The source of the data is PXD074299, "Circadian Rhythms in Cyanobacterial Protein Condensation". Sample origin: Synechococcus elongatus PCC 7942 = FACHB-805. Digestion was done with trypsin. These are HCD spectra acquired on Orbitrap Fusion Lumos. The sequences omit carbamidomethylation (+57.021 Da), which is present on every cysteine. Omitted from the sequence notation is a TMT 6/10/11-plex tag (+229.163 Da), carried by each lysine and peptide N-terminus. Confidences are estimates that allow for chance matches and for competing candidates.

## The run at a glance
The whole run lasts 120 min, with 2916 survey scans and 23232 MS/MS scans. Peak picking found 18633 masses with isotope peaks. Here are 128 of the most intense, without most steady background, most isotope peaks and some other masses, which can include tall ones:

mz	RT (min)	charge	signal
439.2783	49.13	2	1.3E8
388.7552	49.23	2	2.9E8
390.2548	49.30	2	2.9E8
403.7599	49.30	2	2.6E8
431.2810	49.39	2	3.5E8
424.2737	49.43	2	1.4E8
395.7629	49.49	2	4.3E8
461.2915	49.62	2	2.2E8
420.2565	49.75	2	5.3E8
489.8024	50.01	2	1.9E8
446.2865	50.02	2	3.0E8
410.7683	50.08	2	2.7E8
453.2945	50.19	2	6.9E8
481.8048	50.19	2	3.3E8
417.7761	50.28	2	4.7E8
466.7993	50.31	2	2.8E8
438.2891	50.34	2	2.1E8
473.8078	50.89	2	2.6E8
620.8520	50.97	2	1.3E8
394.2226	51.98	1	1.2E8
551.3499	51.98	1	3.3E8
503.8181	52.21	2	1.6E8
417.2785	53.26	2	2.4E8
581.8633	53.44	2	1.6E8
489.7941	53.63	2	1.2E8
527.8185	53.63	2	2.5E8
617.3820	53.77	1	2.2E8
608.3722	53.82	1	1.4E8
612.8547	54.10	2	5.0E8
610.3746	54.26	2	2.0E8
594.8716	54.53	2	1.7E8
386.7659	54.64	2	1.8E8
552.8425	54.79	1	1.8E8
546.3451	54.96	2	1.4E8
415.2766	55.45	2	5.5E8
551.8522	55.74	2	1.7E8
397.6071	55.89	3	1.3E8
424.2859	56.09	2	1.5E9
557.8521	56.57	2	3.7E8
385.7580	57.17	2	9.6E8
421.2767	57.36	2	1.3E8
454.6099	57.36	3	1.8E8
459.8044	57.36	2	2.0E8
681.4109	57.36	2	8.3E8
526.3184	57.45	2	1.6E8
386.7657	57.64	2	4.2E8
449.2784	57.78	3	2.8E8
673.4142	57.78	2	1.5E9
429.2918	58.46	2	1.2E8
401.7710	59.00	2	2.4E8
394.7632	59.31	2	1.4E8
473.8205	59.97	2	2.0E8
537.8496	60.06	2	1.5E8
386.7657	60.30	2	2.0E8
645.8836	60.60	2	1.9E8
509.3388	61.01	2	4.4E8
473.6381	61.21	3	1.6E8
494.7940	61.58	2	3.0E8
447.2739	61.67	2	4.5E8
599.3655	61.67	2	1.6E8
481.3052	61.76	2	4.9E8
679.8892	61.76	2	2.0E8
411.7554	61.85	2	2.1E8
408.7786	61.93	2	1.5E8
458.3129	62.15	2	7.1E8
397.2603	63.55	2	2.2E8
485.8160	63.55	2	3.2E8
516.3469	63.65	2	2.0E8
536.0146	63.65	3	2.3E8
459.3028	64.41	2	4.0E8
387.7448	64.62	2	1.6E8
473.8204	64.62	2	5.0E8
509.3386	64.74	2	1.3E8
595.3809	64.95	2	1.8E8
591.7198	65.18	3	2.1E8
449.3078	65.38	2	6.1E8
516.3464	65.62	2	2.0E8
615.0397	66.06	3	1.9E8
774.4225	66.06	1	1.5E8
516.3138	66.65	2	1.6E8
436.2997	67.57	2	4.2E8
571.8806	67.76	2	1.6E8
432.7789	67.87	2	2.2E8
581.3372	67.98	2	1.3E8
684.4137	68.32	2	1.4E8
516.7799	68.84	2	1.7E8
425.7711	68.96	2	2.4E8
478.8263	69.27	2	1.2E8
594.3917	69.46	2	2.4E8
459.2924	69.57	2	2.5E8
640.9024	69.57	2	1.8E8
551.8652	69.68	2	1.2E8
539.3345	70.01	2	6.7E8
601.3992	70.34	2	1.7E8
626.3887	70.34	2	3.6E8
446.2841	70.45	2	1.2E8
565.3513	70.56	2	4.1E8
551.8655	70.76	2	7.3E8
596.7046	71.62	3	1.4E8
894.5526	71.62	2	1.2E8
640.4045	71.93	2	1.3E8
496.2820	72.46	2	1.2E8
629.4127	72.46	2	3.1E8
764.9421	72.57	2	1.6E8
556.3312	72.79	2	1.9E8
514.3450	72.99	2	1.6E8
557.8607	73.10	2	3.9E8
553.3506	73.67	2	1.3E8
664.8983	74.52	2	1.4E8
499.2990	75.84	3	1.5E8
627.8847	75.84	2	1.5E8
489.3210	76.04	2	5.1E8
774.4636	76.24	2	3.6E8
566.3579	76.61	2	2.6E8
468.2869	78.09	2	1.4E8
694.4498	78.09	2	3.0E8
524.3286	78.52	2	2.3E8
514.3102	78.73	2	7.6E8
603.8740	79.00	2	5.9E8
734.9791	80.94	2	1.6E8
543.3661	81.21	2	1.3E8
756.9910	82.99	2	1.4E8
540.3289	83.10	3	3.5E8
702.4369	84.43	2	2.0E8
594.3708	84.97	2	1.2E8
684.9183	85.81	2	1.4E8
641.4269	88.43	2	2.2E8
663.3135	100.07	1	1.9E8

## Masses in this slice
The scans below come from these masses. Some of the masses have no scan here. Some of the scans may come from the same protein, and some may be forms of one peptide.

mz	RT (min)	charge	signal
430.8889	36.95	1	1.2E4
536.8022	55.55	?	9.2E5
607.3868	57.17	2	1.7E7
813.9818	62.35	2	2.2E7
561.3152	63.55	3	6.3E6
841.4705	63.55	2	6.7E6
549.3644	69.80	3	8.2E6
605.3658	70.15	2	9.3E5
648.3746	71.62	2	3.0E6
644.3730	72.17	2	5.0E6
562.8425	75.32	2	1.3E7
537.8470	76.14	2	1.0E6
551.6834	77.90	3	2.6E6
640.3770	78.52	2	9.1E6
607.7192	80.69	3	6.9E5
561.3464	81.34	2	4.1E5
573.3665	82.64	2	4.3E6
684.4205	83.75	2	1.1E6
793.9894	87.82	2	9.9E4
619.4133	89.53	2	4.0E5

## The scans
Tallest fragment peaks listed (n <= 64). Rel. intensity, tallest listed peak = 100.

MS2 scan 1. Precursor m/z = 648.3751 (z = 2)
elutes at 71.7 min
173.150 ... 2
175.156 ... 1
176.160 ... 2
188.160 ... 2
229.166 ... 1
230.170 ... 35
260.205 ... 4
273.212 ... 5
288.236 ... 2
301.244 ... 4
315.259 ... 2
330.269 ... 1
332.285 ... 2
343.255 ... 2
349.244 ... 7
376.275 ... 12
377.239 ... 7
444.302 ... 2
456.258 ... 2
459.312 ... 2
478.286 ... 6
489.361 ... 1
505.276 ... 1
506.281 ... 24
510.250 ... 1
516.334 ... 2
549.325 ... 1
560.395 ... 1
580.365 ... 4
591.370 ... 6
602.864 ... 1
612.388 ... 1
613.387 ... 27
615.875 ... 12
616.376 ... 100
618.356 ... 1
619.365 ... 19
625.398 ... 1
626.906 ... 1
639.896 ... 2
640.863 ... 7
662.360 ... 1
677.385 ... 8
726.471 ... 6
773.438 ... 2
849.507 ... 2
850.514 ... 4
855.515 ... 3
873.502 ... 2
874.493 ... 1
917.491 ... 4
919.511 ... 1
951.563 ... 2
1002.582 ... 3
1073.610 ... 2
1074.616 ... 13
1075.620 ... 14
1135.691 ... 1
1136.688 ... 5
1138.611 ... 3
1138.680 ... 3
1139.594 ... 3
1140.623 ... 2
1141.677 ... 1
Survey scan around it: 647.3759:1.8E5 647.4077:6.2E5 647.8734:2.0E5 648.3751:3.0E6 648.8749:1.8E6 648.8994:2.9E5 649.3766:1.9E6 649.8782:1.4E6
Proposed peptide: FELPGM[Oxidation]K 0.99
Ion assignments: [(230.17, "tag ion"), (349.24, "a1"), (376.28, "y1"), (377.24, "b1"), (459.31, "y2-CH4SO"), (478.29, "a2"), (506.28, "b2"), (516.33, "y3-CH4SO"), (591.37, "a3"), (613.39, "y4-CH4SO"), (616.38, "p-CH4SO++"), (619.37, "b3"), (677.39, "y4"), (726.47, "y5-CH4SO"), (773.44, "b5"), (855.52, "y6-CH4SO"), (919.51, "y6")]

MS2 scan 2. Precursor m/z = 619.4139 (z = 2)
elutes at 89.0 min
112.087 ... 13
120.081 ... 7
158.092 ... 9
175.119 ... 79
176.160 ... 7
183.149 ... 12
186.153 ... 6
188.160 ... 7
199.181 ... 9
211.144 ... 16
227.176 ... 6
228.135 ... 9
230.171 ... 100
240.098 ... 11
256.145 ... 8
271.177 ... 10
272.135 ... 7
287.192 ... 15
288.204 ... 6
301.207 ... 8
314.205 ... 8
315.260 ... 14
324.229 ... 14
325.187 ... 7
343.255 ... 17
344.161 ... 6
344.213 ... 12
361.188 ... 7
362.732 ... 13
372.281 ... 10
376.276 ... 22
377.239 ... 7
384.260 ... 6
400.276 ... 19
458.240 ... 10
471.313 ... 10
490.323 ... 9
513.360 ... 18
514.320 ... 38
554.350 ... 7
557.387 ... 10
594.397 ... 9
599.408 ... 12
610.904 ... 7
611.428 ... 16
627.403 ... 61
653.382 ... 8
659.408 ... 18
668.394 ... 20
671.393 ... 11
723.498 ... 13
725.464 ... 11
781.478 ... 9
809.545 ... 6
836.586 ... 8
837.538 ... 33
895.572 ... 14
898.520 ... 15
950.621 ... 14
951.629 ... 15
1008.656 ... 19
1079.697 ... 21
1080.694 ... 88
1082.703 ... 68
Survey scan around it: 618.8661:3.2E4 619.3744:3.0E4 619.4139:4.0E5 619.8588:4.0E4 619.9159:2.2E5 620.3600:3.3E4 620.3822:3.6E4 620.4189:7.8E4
Proposed peptide: GLNLPLLIR 0.99
Ion assignments: [(112.09, "R-NH3 immonium"), (158.09, "y1-NH3"), (175.12, "y1"), (230.17, "tag ion"), (271.18, "y2-NH3"), (287.19, "b1"), (288.20, "y2"), (324.23, "LPL internal"), (325.19, "NLP internal"), (372.28, "a2"), (384.26, "y3-NH3"), (400.28, "b2"), (514.32, "b3"), (594.40, "y5-NH3"), (599.41, "a4"), (610.90, "p-NH3++"), (611.43, "y5"), (627.40, "b4"), (809.55, "a6"), (837.54, "b6"), (950.62, "b7"), (951.63, "y8")]

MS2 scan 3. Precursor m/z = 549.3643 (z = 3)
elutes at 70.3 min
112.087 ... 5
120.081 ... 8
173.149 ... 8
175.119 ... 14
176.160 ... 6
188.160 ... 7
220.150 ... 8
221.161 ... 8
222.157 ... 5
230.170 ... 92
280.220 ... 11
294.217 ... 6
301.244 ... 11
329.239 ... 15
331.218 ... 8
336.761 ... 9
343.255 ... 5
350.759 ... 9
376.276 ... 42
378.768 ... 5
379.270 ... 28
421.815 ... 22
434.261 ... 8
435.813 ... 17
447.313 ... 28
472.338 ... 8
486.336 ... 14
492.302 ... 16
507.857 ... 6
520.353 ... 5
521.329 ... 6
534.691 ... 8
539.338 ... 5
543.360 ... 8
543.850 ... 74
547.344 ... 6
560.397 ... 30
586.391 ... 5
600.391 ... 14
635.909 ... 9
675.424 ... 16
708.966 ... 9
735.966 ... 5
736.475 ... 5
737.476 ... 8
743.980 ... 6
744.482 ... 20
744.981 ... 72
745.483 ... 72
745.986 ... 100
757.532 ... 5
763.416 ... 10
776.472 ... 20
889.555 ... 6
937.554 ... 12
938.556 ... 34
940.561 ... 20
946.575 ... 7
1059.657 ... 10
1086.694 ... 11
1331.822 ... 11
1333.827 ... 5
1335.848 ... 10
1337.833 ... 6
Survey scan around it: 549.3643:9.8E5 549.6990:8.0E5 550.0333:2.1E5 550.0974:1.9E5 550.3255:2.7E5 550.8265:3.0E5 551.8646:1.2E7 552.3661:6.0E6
Proposed peptide: KLGLTDLAK 0.99
Ion assignments: [(230.17, "tag ion"), (294.22, "b1++"), (350.76, "b2++"), (376.28, "y1"), (379.27, "b3++"), (435.81, "b4++"), (447.31, "y2"), (486.34, "b5++"), (521.33, "y8-H2O++"), (543.36, "p-H2O+++"), (543.85, "b6++"), (560.40, "y3"), (600.39, "b7++"), (635.91, "b8++"), (675.42, "y4"), (757.53, "b3"), (776.47, "y5"), (889.56, "y6"), (946.58, "y7"), (1059.66, "y8"), (1086.69, "b6")]

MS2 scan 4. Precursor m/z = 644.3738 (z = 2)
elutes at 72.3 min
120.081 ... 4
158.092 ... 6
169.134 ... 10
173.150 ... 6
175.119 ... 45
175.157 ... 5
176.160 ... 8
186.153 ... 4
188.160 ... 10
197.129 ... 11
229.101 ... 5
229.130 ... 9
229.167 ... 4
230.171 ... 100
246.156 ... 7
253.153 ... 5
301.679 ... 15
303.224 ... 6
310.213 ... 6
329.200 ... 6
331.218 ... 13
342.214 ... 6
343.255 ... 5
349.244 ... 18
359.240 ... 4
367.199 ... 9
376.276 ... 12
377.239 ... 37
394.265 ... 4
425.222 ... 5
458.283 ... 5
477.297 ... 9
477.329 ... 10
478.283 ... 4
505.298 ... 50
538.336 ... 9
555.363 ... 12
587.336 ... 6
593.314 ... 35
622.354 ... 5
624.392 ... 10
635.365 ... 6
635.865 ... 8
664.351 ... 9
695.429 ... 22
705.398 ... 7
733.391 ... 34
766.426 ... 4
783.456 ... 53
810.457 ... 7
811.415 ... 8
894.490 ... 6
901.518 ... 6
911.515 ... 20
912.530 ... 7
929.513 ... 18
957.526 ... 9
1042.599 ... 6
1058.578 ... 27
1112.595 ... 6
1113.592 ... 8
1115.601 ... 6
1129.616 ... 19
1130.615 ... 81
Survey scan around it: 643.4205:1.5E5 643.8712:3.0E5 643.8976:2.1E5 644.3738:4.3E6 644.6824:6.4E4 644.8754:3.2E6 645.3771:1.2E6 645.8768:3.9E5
Proposed peptide: FQPMPVIAR 0.99
Ion assignments: [(120.08, "F immonium"), (158.09, "y1-NH3"), (169.13, "PV-CO internal"), (175.12, "y1"), (197.13, "PV internal"), (229.10, "PM internal"), (229.13, "y2-NH3"), (230.17, "tag ion"), (246.16, "y2"), (310.21, "PVI internal"), (342.21, "y3-NH3"), (349.24, "a1"), (359.24, "y3"), (377.24, "b1"), (425.22, "PMPV internal"), (505.30, "b2"), (538.34, "y5-NH3"), (555.36, "y5"), (635.37, "p-H2O++"), (635.87, "p-NH3++"), (705.40, "a4"), (733.39, "b4"), (766.43, "y7-NH3"), (783.46, "y7"), (894.49, "y8-NH3"), (901.52, "a6"), (911.52, "y8"), (912.53, "y8 isotope"), (929.51, "b6"), (1042.60, "b7")]

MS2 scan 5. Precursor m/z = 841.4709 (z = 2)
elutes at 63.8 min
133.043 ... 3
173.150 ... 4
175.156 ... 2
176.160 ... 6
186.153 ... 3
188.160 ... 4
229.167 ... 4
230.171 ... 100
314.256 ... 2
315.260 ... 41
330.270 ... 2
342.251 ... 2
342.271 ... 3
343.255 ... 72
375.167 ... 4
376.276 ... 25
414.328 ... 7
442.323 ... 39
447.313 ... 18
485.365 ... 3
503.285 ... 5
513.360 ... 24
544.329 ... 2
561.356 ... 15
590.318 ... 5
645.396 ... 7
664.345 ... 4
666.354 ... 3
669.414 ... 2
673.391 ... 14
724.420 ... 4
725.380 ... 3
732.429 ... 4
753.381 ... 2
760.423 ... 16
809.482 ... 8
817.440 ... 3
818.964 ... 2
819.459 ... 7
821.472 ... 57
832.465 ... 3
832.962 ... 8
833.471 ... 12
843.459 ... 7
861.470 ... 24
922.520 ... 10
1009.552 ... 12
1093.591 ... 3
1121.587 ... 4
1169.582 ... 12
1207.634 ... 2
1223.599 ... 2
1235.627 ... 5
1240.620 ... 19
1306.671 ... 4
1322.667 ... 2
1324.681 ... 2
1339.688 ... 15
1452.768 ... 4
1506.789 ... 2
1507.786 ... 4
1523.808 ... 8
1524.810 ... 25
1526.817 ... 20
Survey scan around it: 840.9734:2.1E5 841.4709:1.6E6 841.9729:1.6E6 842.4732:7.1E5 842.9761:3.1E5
Proposed peptide: IVACSTPYNAK 0.99
Ion assignments: [(133.04, "C(cam) immonium"), (230.17, "tag ion"), (315.26, "a1"), (343.26, "b1"), (375.17, "PYN internal"), (376.28, "y1"), (414.33, "a2"), (442.32, "b2"), (447.31, "y2"), (485.37, "a3"), (513.36, "b3"), (544.33, "y3-NH3"), (561.36, "y3"), (645.40, "a4"), (673.39, "b4"), (724.42, "y4"), (732.43, "a5"), (760.42, "b5"), (821.47, "y5"), (832.47, "p-H2O++"), (832.96, "p-NH3++"), (833.47, "a6"), (843.46, "b6-H2O"), (861.47, "b6"), (922.52, "y6"), (1009.55, "y7"), (1093.59, "a8"), (1121.59, "b8"), (1169.58, "y8"), (1207.63, "a9"), (1223.60, "y9-NH3"), (1235.63, "b9"), (1240.62, "y9"), (1306.67, "b10"), (1322.67, "y10-NH3"), (1339.69, "y10")]

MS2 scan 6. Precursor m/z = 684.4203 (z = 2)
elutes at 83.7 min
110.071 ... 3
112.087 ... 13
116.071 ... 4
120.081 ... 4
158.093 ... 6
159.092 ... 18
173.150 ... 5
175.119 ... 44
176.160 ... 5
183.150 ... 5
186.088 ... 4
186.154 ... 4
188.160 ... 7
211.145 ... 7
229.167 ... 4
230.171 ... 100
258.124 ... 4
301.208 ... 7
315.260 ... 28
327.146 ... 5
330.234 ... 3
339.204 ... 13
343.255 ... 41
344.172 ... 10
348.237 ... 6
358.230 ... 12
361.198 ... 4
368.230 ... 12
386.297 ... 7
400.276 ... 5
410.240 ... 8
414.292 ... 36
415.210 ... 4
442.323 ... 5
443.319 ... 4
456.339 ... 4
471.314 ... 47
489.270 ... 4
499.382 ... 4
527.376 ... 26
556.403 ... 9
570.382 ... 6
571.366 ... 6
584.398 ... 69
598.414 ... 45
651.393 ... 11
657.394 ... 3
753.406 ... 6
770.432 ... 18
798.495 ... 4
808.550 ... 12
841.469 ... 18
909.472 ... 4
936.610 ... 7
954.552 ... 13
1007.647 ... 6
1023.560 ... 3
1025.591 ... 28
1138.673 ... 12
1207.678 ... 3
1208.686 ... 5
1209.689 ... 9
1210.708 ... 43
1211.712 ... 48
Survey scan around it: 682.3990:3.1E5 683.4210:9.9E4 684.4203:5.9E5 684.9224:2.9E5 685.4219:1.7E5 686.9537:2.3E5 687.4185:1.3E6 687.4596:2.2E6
Proposed peptide: LAIAPLQAWR 0.99
Ion assignments: [(112.09, "R-NH3 immonium"), (158.09, "y1-NH3"), (159.09, "W immonium"), (175.12, "y1"), (183.15, "PL-CO internal"), (211.15, "PL internal"), (230.17, "tag ion"), (258.12, "AW internal"), (315.26, "a1"), (339.20, "PLQ internal"), (343.26, "b1"), (344.17, "y2-NH3"), (361.20, "y2"), (386.30, "a2"), (410.24, "APLQ internal"), (414.29, "b2"), (415.21, "y3-NH3"), (499.38, "a3"), (527.38, "b3"), (598.41, "b4"), (753.41, "y6-NH3"), (770.43, "y6"), (808.55, "b6"), (841.47, "y7"), (936.61, "b7"), (954.55, "y8"), (1007.65, "b8"), (1025.59, "y9")]

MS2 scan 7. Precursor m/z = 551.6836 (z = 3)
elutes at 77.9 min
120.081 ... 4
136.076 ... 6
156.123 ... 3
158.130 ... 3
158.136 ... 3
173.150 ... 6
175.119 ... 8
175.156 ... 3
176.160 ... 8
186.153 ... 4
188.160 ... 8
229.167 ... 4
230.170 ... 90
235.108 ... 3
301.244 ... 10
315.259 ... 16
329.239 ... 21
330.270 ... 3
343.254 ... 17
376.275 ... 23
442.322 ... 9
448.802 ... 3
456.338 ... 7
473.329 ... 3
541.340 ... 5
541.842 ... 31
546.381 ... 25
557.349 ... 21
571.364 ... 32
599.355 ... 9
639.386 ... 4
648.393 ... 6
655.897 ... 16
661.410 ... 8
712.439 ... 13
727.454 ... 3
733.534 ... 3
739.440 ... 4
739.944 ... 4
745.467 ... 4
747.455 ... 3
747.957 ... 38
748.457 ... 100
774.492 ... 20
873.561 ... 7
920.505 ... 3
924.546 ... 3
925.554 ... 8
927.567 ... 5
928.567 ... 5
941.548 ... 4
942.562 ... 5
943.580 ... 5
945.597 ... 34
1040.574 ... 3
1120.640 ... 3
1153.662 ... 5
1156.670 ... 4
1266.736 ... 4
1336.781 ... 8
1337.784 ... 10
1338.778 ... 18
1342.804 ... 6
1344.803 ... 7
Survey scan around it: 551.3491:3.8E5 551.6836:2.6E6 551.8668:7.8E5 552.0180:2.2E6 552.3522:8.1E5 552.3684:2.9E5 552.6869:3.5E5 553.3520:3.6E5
Proposed peptide: ILDWYKK 0.99
Ion assignments: [(136.08, "Y immonium"), (230.17, "tag ion"), (315.26, "a1"), (343.25, "b1"), (376.28, "y1"), (448.80, "y3++"), (456.34, "b2"), (541.84, "y4++"), (571.36, "b3"), (599.36, "y5++"), (639.39, "b6++"), (655.90, "y6++"), (733.53, "y2"), (739.44, "b4-H2O"), (920.51, "b5")]

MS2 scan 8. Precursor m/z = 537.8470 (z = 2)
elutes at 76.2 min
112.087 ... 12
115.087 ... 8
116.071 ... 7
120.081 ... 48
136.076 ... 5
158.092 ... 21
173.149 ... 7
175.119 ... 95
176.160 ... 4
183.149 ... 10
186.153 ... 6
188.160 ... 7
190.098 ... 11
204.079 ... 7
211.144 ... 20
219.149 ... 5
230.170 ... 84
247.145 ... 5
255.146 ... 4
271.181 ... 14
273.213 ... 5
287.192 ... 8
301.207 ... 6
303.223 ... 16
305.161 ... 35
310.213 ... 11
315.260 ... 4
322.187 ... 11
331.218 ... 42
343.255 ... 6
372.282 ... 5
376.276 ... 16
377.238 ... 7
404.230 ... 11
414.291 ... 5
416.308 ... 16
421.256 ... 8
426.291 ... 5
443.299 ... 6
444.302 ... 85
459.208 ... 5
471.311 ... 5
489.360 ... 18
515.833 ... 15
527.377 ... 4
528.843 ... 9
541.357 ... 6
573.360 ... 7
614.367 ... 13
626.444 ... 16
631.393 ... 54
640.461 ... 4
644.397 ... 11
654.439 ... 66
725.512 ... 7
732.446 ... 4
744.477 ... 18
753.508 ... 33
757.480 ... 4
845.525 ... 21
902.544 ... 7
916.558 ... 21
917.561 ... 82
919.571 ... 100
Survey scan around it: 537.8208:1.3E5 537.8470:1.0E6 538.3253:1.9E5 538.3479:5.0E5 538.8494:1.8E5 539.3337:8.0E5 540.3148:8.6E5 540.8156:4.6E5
Proposed peptide: TIPIVFR 0.99
Ion assignments: [(112.09, "R-NH3 immonium"), (120.08, "F immonium"), (158.09, "y1-NH3"), (175.12, "y1"), (183.15, "IP-CO internal"), (211.14, "IP internal"), (219.15, "VF-CO internal"), (230.17, "tag ion"), (247.15, "VF internal"), (303.22, "a1"), (305.16, "y2-NH3"), (310.21, "PIV internal"), (322.19, "y2"), (331.22, "b1"), (404.23, "y3-NH3"), (416.31, "a2"), (421.26, "y3"), (426.29, "b2-H2O"), (444.30, "b2"), (528.84, "p-H2O++"), (541.36, "b3"), (614.37, "y5-NH3"), (626.44, "a4"), (631.39, "y5"), (654.44, "b4"), (725.51, "a5"), (744.48, "y6"), (753.51, "b5")]

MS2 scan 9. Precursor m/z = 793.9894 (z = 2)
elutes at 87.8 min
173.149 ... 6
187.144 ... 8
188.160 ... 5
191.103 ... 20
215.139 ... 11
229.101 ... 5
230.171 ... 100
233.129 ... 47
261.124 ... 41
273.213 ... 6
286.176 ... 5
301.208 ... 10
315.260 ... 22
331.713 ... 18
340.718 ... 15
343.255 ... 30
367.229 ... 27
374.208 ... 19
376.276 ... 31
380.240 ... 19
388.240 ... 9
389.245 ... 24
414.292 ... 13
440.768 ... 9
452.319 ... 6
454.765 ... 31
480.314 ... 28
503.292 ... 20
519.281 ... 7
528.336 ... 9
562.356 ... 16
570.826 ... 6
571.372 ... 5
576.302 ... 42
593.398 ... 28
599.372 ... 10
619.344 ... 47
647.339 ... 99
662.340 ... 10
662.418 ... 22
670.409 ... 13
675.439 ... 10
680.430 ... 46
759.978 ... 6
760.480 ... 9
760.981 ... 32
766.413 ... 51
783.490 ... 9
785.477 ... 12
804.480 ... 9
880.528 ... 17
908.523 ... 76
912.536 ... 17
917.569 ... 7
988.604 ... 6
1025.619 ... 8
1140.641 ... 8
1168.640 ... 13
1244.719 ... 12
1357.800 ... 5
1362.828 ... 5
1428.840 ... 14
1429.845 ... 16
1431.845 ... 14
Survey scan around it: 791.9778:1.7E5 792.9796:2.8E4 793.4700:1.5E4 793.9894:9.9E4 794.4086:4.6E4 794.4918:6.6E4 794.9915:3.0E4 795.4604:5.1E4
Proposed peptide: IANAALELWK 0.99
Ion assignments: [(230.17, "tag ion"), (315.26, "a1"), (343.26, "b1"), (376.28, "y1"), (414.29, "b2"), (528.34, "b3"), (562.36, "y2"), (571.37, "a4"), (599.37, "b4"), (670.41, "b5"), (675.44, "y3"), (783.49, "b6"), (785.48, "p-NH3++"), (804.48, "y4"), (912.54, "b7"), (917.57, "y5"), (988.60, "y6"), (1025.62, "b8"), (1244.72, "y9")]

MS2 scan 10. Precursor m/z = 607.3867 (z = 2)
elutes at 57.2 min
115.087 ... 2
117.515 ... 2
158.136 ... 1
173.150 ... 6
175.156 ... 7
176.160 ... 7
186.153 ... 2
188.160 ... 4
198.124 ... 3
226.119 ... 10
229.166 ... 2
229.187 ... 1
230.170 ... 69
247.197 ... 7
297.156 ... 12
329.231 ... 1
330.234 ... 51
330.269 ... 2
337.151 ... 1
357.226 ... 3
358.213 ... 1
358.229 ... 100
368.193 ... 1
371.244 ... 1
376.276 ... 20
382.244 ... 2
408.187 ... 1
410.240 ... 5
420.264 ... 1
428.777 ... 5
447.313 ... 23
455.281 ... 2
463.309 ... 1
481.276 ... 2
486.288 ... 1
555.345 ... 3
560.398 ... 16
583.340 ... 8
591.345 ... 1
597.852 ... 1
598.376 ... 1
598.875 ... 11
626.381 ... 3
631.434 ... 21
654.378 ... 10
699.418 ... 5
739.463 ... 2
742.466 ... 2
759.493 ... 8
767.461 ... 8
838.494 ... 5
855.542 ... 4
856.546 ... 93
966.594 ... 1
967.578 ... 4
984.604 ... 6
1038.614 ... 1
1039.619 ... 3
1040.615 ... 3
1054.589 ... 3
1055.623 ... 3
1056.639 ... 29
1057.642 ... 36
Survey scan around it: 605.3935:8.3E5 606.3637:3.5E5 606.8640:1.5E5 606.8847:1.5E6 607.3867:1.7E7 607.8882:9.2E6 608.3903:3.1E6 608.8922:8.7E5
Proposed peptide: QPQALAK 0.99
Ion assignments: [(198.12, "PQ-CO internal"), (226.12, "PQ internal"), (230.17, "tag ion"), (297.16, "PQA internal"), (330.23, "a1"), (358.23, "b1"), (376.28, "y1"), (410.24, "PQAL internal"), (420.26, "y6-NH3++"), (428.78, "y6++"), (447.31, "y2"), (455.28, "b2"), (481.28, "PQALA internal"), (555.35, "a3"), (560.40, "y3"), (583.34, "b3"), (598.38, "p-H2O++"), (598.88, "p-NH3++"), (626.38, "a4"), (631.43, "y4"), (654.38, "b4"), (739.46, "a5"), (742.47, "y5-NH3"), (759.49, "y5"), (767.46, "b5"), (838.49, "b6"), (856.55, "y6")]

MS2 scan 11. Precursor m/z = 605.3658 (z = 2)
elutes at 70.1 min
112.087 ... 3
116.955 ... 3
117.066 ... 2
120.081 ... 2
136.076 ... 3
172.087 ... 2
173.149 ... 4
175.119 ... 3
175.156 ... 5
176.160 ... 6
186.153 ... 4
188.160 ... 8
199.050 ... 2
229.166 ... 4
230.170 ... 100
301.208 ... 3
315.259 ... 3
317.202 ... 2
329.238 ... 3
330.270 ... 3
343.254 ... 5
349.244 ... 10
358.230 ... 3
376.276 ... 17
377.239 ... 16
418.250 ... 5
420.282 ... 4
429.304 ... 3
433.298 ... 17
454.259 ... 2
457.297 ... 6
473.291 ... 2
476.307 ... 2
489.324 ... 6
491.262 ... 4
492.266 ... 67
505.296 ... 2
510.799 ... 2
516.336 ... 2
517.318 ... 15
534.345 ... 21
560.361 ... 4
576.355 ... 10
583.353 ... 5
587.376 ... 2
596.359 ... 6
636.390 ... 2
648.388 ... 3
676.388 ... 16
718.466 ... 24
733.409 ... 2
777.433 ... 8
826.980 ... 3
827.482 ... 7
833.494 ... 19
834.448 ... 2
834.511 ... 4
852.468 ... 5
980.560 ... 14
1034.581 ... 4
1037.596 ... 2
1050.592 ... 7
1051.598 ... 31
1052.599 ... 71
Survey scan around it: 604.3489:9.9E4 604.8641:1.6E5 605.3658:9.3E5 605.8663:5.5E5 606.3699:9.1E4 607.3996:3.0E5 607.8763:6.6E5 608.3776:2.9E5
Proposed peptide: FDIATGK 0.65 or FDLATGK 0.35
Leucine and isoleucine cannot be told apart here.
Ion assignments for the leading candidate: [(120.08, "F immonium"), (230.17, "tag ion"), (349.24, "a1"), (376.28, "y1"), (377.24, "b1"), (433.30, "y2"), (492.27, "b2"), (516.34, "y3-H2O"), (517.32, "y3-NH3"), (534.35, "y3"), (587.38, "y4-H2O"), (596.36, "p-H2O++"), (648.39, "a4"), (676.39, "b4"), (718.47, "y5"), (777.43, "b5"), (833.49, "y6"), (834.51, "y6 isotope")]

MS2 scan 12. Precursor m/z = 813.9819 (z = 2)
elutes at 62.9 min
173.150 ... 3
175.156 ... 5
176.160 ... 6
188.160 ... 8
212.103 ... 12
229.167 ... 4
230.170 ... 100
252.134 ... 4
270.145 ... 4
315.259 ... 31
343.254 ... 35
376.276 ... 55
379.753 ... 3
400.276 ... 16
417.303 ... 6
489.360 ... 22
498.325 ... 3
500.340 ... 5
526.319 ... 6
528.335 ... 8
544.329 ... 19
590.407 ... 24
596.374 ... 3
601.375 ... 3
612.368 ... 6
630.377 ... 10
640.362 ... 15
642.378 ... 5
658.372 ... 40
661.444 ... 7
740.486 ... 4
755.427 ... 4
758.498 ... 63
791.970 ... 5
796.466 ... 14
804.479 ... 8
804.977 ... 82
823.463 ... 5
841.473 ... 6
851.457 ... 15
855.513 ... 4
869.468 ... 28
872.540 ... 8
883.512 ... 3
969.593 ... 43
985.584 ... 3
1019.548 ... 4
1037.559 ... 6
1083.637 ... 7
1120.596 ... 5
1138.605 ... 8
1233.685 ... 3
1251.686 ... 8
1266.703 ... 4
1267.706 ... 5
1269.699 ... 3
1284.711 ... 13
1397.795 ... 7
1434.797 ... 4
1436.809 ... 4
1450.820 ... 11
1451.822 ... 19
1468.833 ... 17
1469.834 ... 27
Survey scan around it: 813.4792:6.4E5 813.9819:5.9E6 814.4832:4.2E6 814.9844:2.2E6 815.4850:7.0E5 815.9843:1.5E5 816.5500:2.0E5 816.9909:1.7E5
Proposed peptide: unassigned

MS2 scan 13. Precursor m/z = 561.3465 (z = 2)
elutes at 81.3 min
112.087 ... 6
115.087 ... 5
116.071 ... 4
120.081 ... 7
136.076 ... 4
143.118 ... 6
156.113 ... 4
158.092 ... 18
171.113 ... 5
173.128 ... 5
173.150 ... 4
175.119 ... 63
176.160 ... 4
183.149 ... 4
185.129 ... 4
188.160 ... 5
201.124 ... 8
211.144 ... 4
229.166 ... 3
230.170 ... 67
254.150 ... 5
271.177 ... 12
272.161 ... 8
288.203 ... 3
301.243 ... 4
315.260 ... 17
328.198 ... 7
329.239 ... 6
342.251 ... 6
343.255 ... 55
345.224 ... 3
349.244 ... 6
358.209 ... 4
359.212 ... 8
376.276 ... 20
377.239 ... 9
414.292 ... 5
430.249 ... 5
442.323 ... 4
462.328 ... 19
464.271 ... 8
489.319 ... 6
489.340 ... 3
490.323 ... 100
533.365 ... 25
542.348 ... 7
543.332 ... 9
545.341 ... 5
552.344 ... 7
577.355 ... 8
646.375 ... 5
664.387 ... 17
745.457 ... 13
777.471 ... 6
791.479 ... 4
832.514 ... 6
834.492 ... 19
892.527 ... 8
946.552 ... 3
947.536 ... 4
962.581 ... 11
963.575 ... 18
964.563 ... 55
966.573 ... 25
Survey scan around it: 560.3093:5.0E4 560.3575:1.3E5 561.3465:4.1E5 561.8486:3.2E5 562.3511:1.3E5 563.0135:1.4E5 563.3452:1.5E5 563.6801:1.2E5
Proposed peptide: FSLSLGLR 0.99
Ion assignments: [(112.09, "R-NH3 immonium"), (120.08, "F immonium"), (158.09, "y1-NH3"), (175.12, "y1"), (230.17, "tag ion"), (271.18, "y2-NH3"), (288.20, "y2"), (328.20, "y3-NH3"), (345.22, "y3"), (349.24, "a1"), (377.24, "b1"), (464.27, "b2"), (545.34, "y5"), (552.34, "p-H2O++"), (577.36, "b3"), (646.38, "b4-H2O"), (664.39, "b4"), (745.46, "y7"), (777.47, "b5"), (834.49, "b6")]

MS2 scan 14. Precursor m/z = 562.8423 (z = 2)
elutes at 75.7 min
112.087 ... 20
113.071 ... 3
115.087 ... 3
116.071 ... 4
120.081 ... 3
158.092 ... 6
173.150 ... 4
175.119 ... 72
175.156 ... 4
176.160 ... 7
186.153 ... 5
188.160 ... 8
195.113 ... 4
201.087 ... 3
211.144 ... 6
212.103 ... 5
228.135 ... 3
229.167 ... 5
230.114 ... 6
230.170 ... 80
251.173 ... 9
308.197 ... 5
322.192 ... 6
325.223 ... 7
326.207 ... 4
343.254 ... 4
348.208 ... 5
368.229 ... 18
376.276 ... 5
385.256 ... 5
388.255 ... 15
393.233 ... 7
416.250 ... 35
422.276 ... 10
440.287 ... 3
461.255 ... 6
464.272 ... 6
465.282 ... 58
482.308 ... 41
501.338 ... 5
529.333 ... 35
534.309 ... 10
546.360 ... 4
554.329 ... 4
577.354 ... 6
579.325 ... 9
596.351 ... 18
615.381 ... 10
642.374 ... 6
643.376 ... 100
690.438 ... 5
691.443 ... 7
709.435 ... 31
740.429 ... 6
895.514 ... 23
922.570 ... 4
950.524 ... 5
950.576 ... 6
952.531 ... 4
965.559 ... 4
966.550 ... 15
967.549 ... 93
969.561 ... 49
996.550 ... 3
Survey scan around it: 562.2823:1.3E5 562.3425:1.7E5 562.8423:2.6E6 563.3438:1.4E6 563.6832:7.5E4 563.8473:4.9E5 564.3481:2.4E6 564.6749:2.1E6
Proposed peptide: WLNPPLR 0.99
Ion assignments: [(112.09, "R-NH3 immonium"), (158.09, "y1-NH3"), (175.12, "y1"), (195.11, "PP internal"), (211.14, "PL internal"), (212.10, "NP internal"), (228.14, "LN internal"), (230.17, "tag ion"), (308.20, "PPL internal"), (368.23, "y3-NH3"), (385.26, "y3"), (388.26, "a1"), (416.25, "b1"), (465.28, "y4-NH3"), (482.31, "y4"), (501.34, "a2"), (529.33, "b2"), (554.33, "p-NH3++"), (579.33, "y5-NH3"), (596.35, "y5"), (615.38, "a3"), (643.38, "b3"), (709.44, "y6"), (740.43, "b4")]

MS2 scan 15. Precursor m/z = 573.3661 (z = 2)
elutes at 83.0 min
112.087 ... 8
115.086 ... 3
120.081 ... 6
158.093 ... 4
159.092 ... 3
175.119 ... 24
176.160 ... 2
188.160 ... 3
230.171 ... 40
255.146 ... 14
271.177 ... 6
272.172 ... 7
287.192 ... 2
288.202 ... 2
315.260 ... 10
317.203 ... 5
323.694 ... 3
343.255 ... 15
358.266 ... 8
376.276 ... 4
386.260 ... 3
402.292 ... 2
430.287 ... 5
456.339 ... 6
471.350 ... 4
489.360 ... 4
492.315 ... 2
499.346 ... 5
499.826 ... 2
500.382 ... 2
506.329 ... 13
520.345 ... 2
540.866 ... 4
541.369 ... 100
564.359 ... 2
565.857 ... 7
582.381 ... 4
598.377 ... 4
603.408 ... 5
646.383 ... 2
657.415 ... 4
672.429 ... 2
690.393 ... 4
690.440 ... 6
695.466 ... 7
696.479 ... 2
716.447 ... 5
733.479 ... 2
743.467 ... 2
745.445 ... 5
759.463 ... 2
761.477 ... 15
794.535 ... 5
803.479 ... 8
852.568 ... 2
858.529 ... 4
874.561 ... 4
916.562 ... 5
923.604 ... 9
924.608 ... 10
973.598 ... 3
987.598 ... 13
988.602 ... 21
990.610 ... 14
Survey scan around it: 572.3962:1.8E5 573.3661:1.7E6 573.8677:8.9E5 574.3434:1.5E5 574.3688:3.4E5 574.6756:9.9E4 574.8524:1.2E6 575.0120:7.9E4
Proposed peptide: ILFSAIPR 0.99
Ion assignments: [(112.09, "R-NH3 immonium"), (120.08, "F immonium"), (158.09, "y1-NH3"), (175.12, "y1"), (230.17, "tag ion"), (255.15, "y2-NH3"), (272.17, "y2"), (315.26, "a1"), (343.26, "b1"), (456.34, "b2"), (564.36, "p-H2O++"), (603.41, "b3"), (672.43, "b4-H2O"), (690.39, "y6"), (690.44, "b4"), (733.48, "a5"), (743.47, "b5-H2O"), (761.48, "b5"), (803.48, "y7"), (874.56, "b6")]

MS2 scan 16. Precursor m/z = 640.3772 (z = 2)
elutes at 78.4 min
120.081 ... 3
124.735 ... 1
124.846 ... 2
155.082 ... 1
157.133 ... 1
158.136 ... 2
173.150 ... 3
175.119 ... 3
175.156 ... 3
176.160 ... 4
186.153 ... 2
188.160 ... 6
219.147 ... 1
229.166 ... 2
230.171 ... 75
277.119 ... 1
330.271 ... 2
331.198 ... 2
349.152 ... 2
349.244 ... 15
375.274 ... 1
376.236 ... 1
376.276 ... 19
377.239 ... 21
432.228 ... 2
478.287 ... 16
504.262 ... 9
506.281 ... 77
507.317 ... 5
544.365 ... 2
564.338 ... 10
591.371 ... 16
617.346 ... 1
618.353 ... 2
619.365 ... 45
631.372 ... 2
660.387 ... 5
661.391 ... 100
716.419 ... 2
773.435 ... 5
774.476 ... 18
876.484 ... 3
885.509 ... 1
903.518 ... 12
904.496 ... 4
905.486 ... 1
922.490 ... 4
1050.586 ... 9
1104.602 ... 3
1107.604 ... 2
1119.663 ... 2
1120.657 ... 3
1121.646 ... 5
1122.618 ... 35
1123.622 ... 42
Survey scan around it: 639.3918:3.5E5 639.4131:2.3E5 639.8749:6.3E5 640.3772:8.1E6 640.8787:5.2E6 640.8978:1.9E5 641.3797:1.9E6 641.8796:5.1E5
Relative to scan 1, the neutral mass is about 16.00 Da lighter. Shared peaks include scan 1's b1, b2, b3, b5 and y1. Shifted by that mass: scan 1's y4 to 661.39, y6 to 903.52.
Proposed peptide: FELPGMK 0.99
Ion assignments: [(120.08, "F immonium"), (155.08, "PG internal"), (230.17, "tag ion"), (331.20, "y4++"), (349.24, "a1"), (376.28, "y1"), (377.24, "b1"), (478.29, "a2"), (506.28, "b2"), (507.32, "y2"), (564.34, "y3"), (591.37, "a3"), (619.37, "b3"), (631.37, "p-H2O++"), (661.39, "y4"), (716.42, "b4"), (773.44, "b5"), (774.48, "y5"), (885.51, "y6-H2O"), (903.52, "y6")]

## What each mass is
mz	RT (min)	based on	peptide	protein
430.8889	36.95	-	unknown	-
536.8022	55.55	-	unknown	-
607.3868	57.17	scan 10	QPQALAK	4-alpha-glucanotransferase (Q31PH0)
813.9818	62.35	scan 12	unknown	-
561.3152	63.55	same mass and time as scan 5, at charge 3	IVACSTPYNAK	Pyruvate/2-oxoglutarate dehydrogenase complex dehydrogenase (E1) component (Q31RZ4)
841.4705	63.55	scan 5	IVACSTPYNAK	Pyruvate/2-oxoglutarate dehydrogenase complex dehydrogenase (E1) component (Q31RZ4)
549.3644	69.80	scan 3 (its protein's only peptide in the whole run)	KLGLTDLAK	Rubrerythrin (Q31MP0) (rests on one peptide)
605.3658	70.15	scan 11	FDIATGK (I or L uncertain)	PRC-barrel domain-containing protein (Q31LJ5)
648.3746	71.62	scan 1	FELPGM[Oxidation]K	4-alpha-glucanotransferase (Q31PH0)
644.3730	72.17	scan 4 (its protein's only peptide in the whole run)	FQPMPVIAR	Coenzyme F420 hydrogenase (Q31NI0) (rests on one peptide)
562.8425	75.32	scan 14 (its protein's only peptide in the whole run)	WLNPPLR	lpxC (rests on one peptide)
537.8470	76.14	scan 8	TIPIVFR	Pyruvate/2-oxoglutarate dehydrogenase complex dehydrogenase (E1) component (Q31RZ4)
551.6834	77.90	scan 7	ILDWYKK	tal
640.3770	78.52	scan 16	FELPGMK	4-alpha-glucanotransferase (Q31PH0)
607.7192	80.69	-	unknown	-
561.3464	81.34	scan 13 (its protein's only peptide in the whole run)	FSLSLGLR	rqcH (rests on one peptide)
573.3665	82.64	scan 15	ILFSAIPR	SbsA Ig-like domain-containing protein (Q31LU2)
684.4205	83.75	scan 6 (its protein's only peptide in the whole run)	LAIAPLQAWR	mobA (rests on one peptide)
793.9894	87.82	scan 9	IANAALELWK	SbsA Ig-like domain-containing protein (Q31LU2)
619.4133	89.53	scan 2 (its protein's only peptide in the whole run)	GLNLPLLIR	speA (rests on one peptide)

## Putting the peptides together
- Scans 1, 10 and 16: 2 peptides of 4-alpha-glucanotransferase (Synpcc7942_1019, Q31PH0). These scans cover residues 170-176 and 360-366 of its 499 residues.
- Scans 5 and 8: 2 peptides of Pyruvate/2-oxoglutarate dehydrogenase complex dehydrogenase (E1) component (Synpcc7942_0143, Q31RZ4). These scans cover residues 109-115 and 144-154 of its 326 residues.
- Scans 9 and 15: 2 peptides of SbsA Ig-like domain-containing protein (Synpcc7942_1947, Q31LU2). These scans cover residues 177-184 and 253-262 of its 483 residues.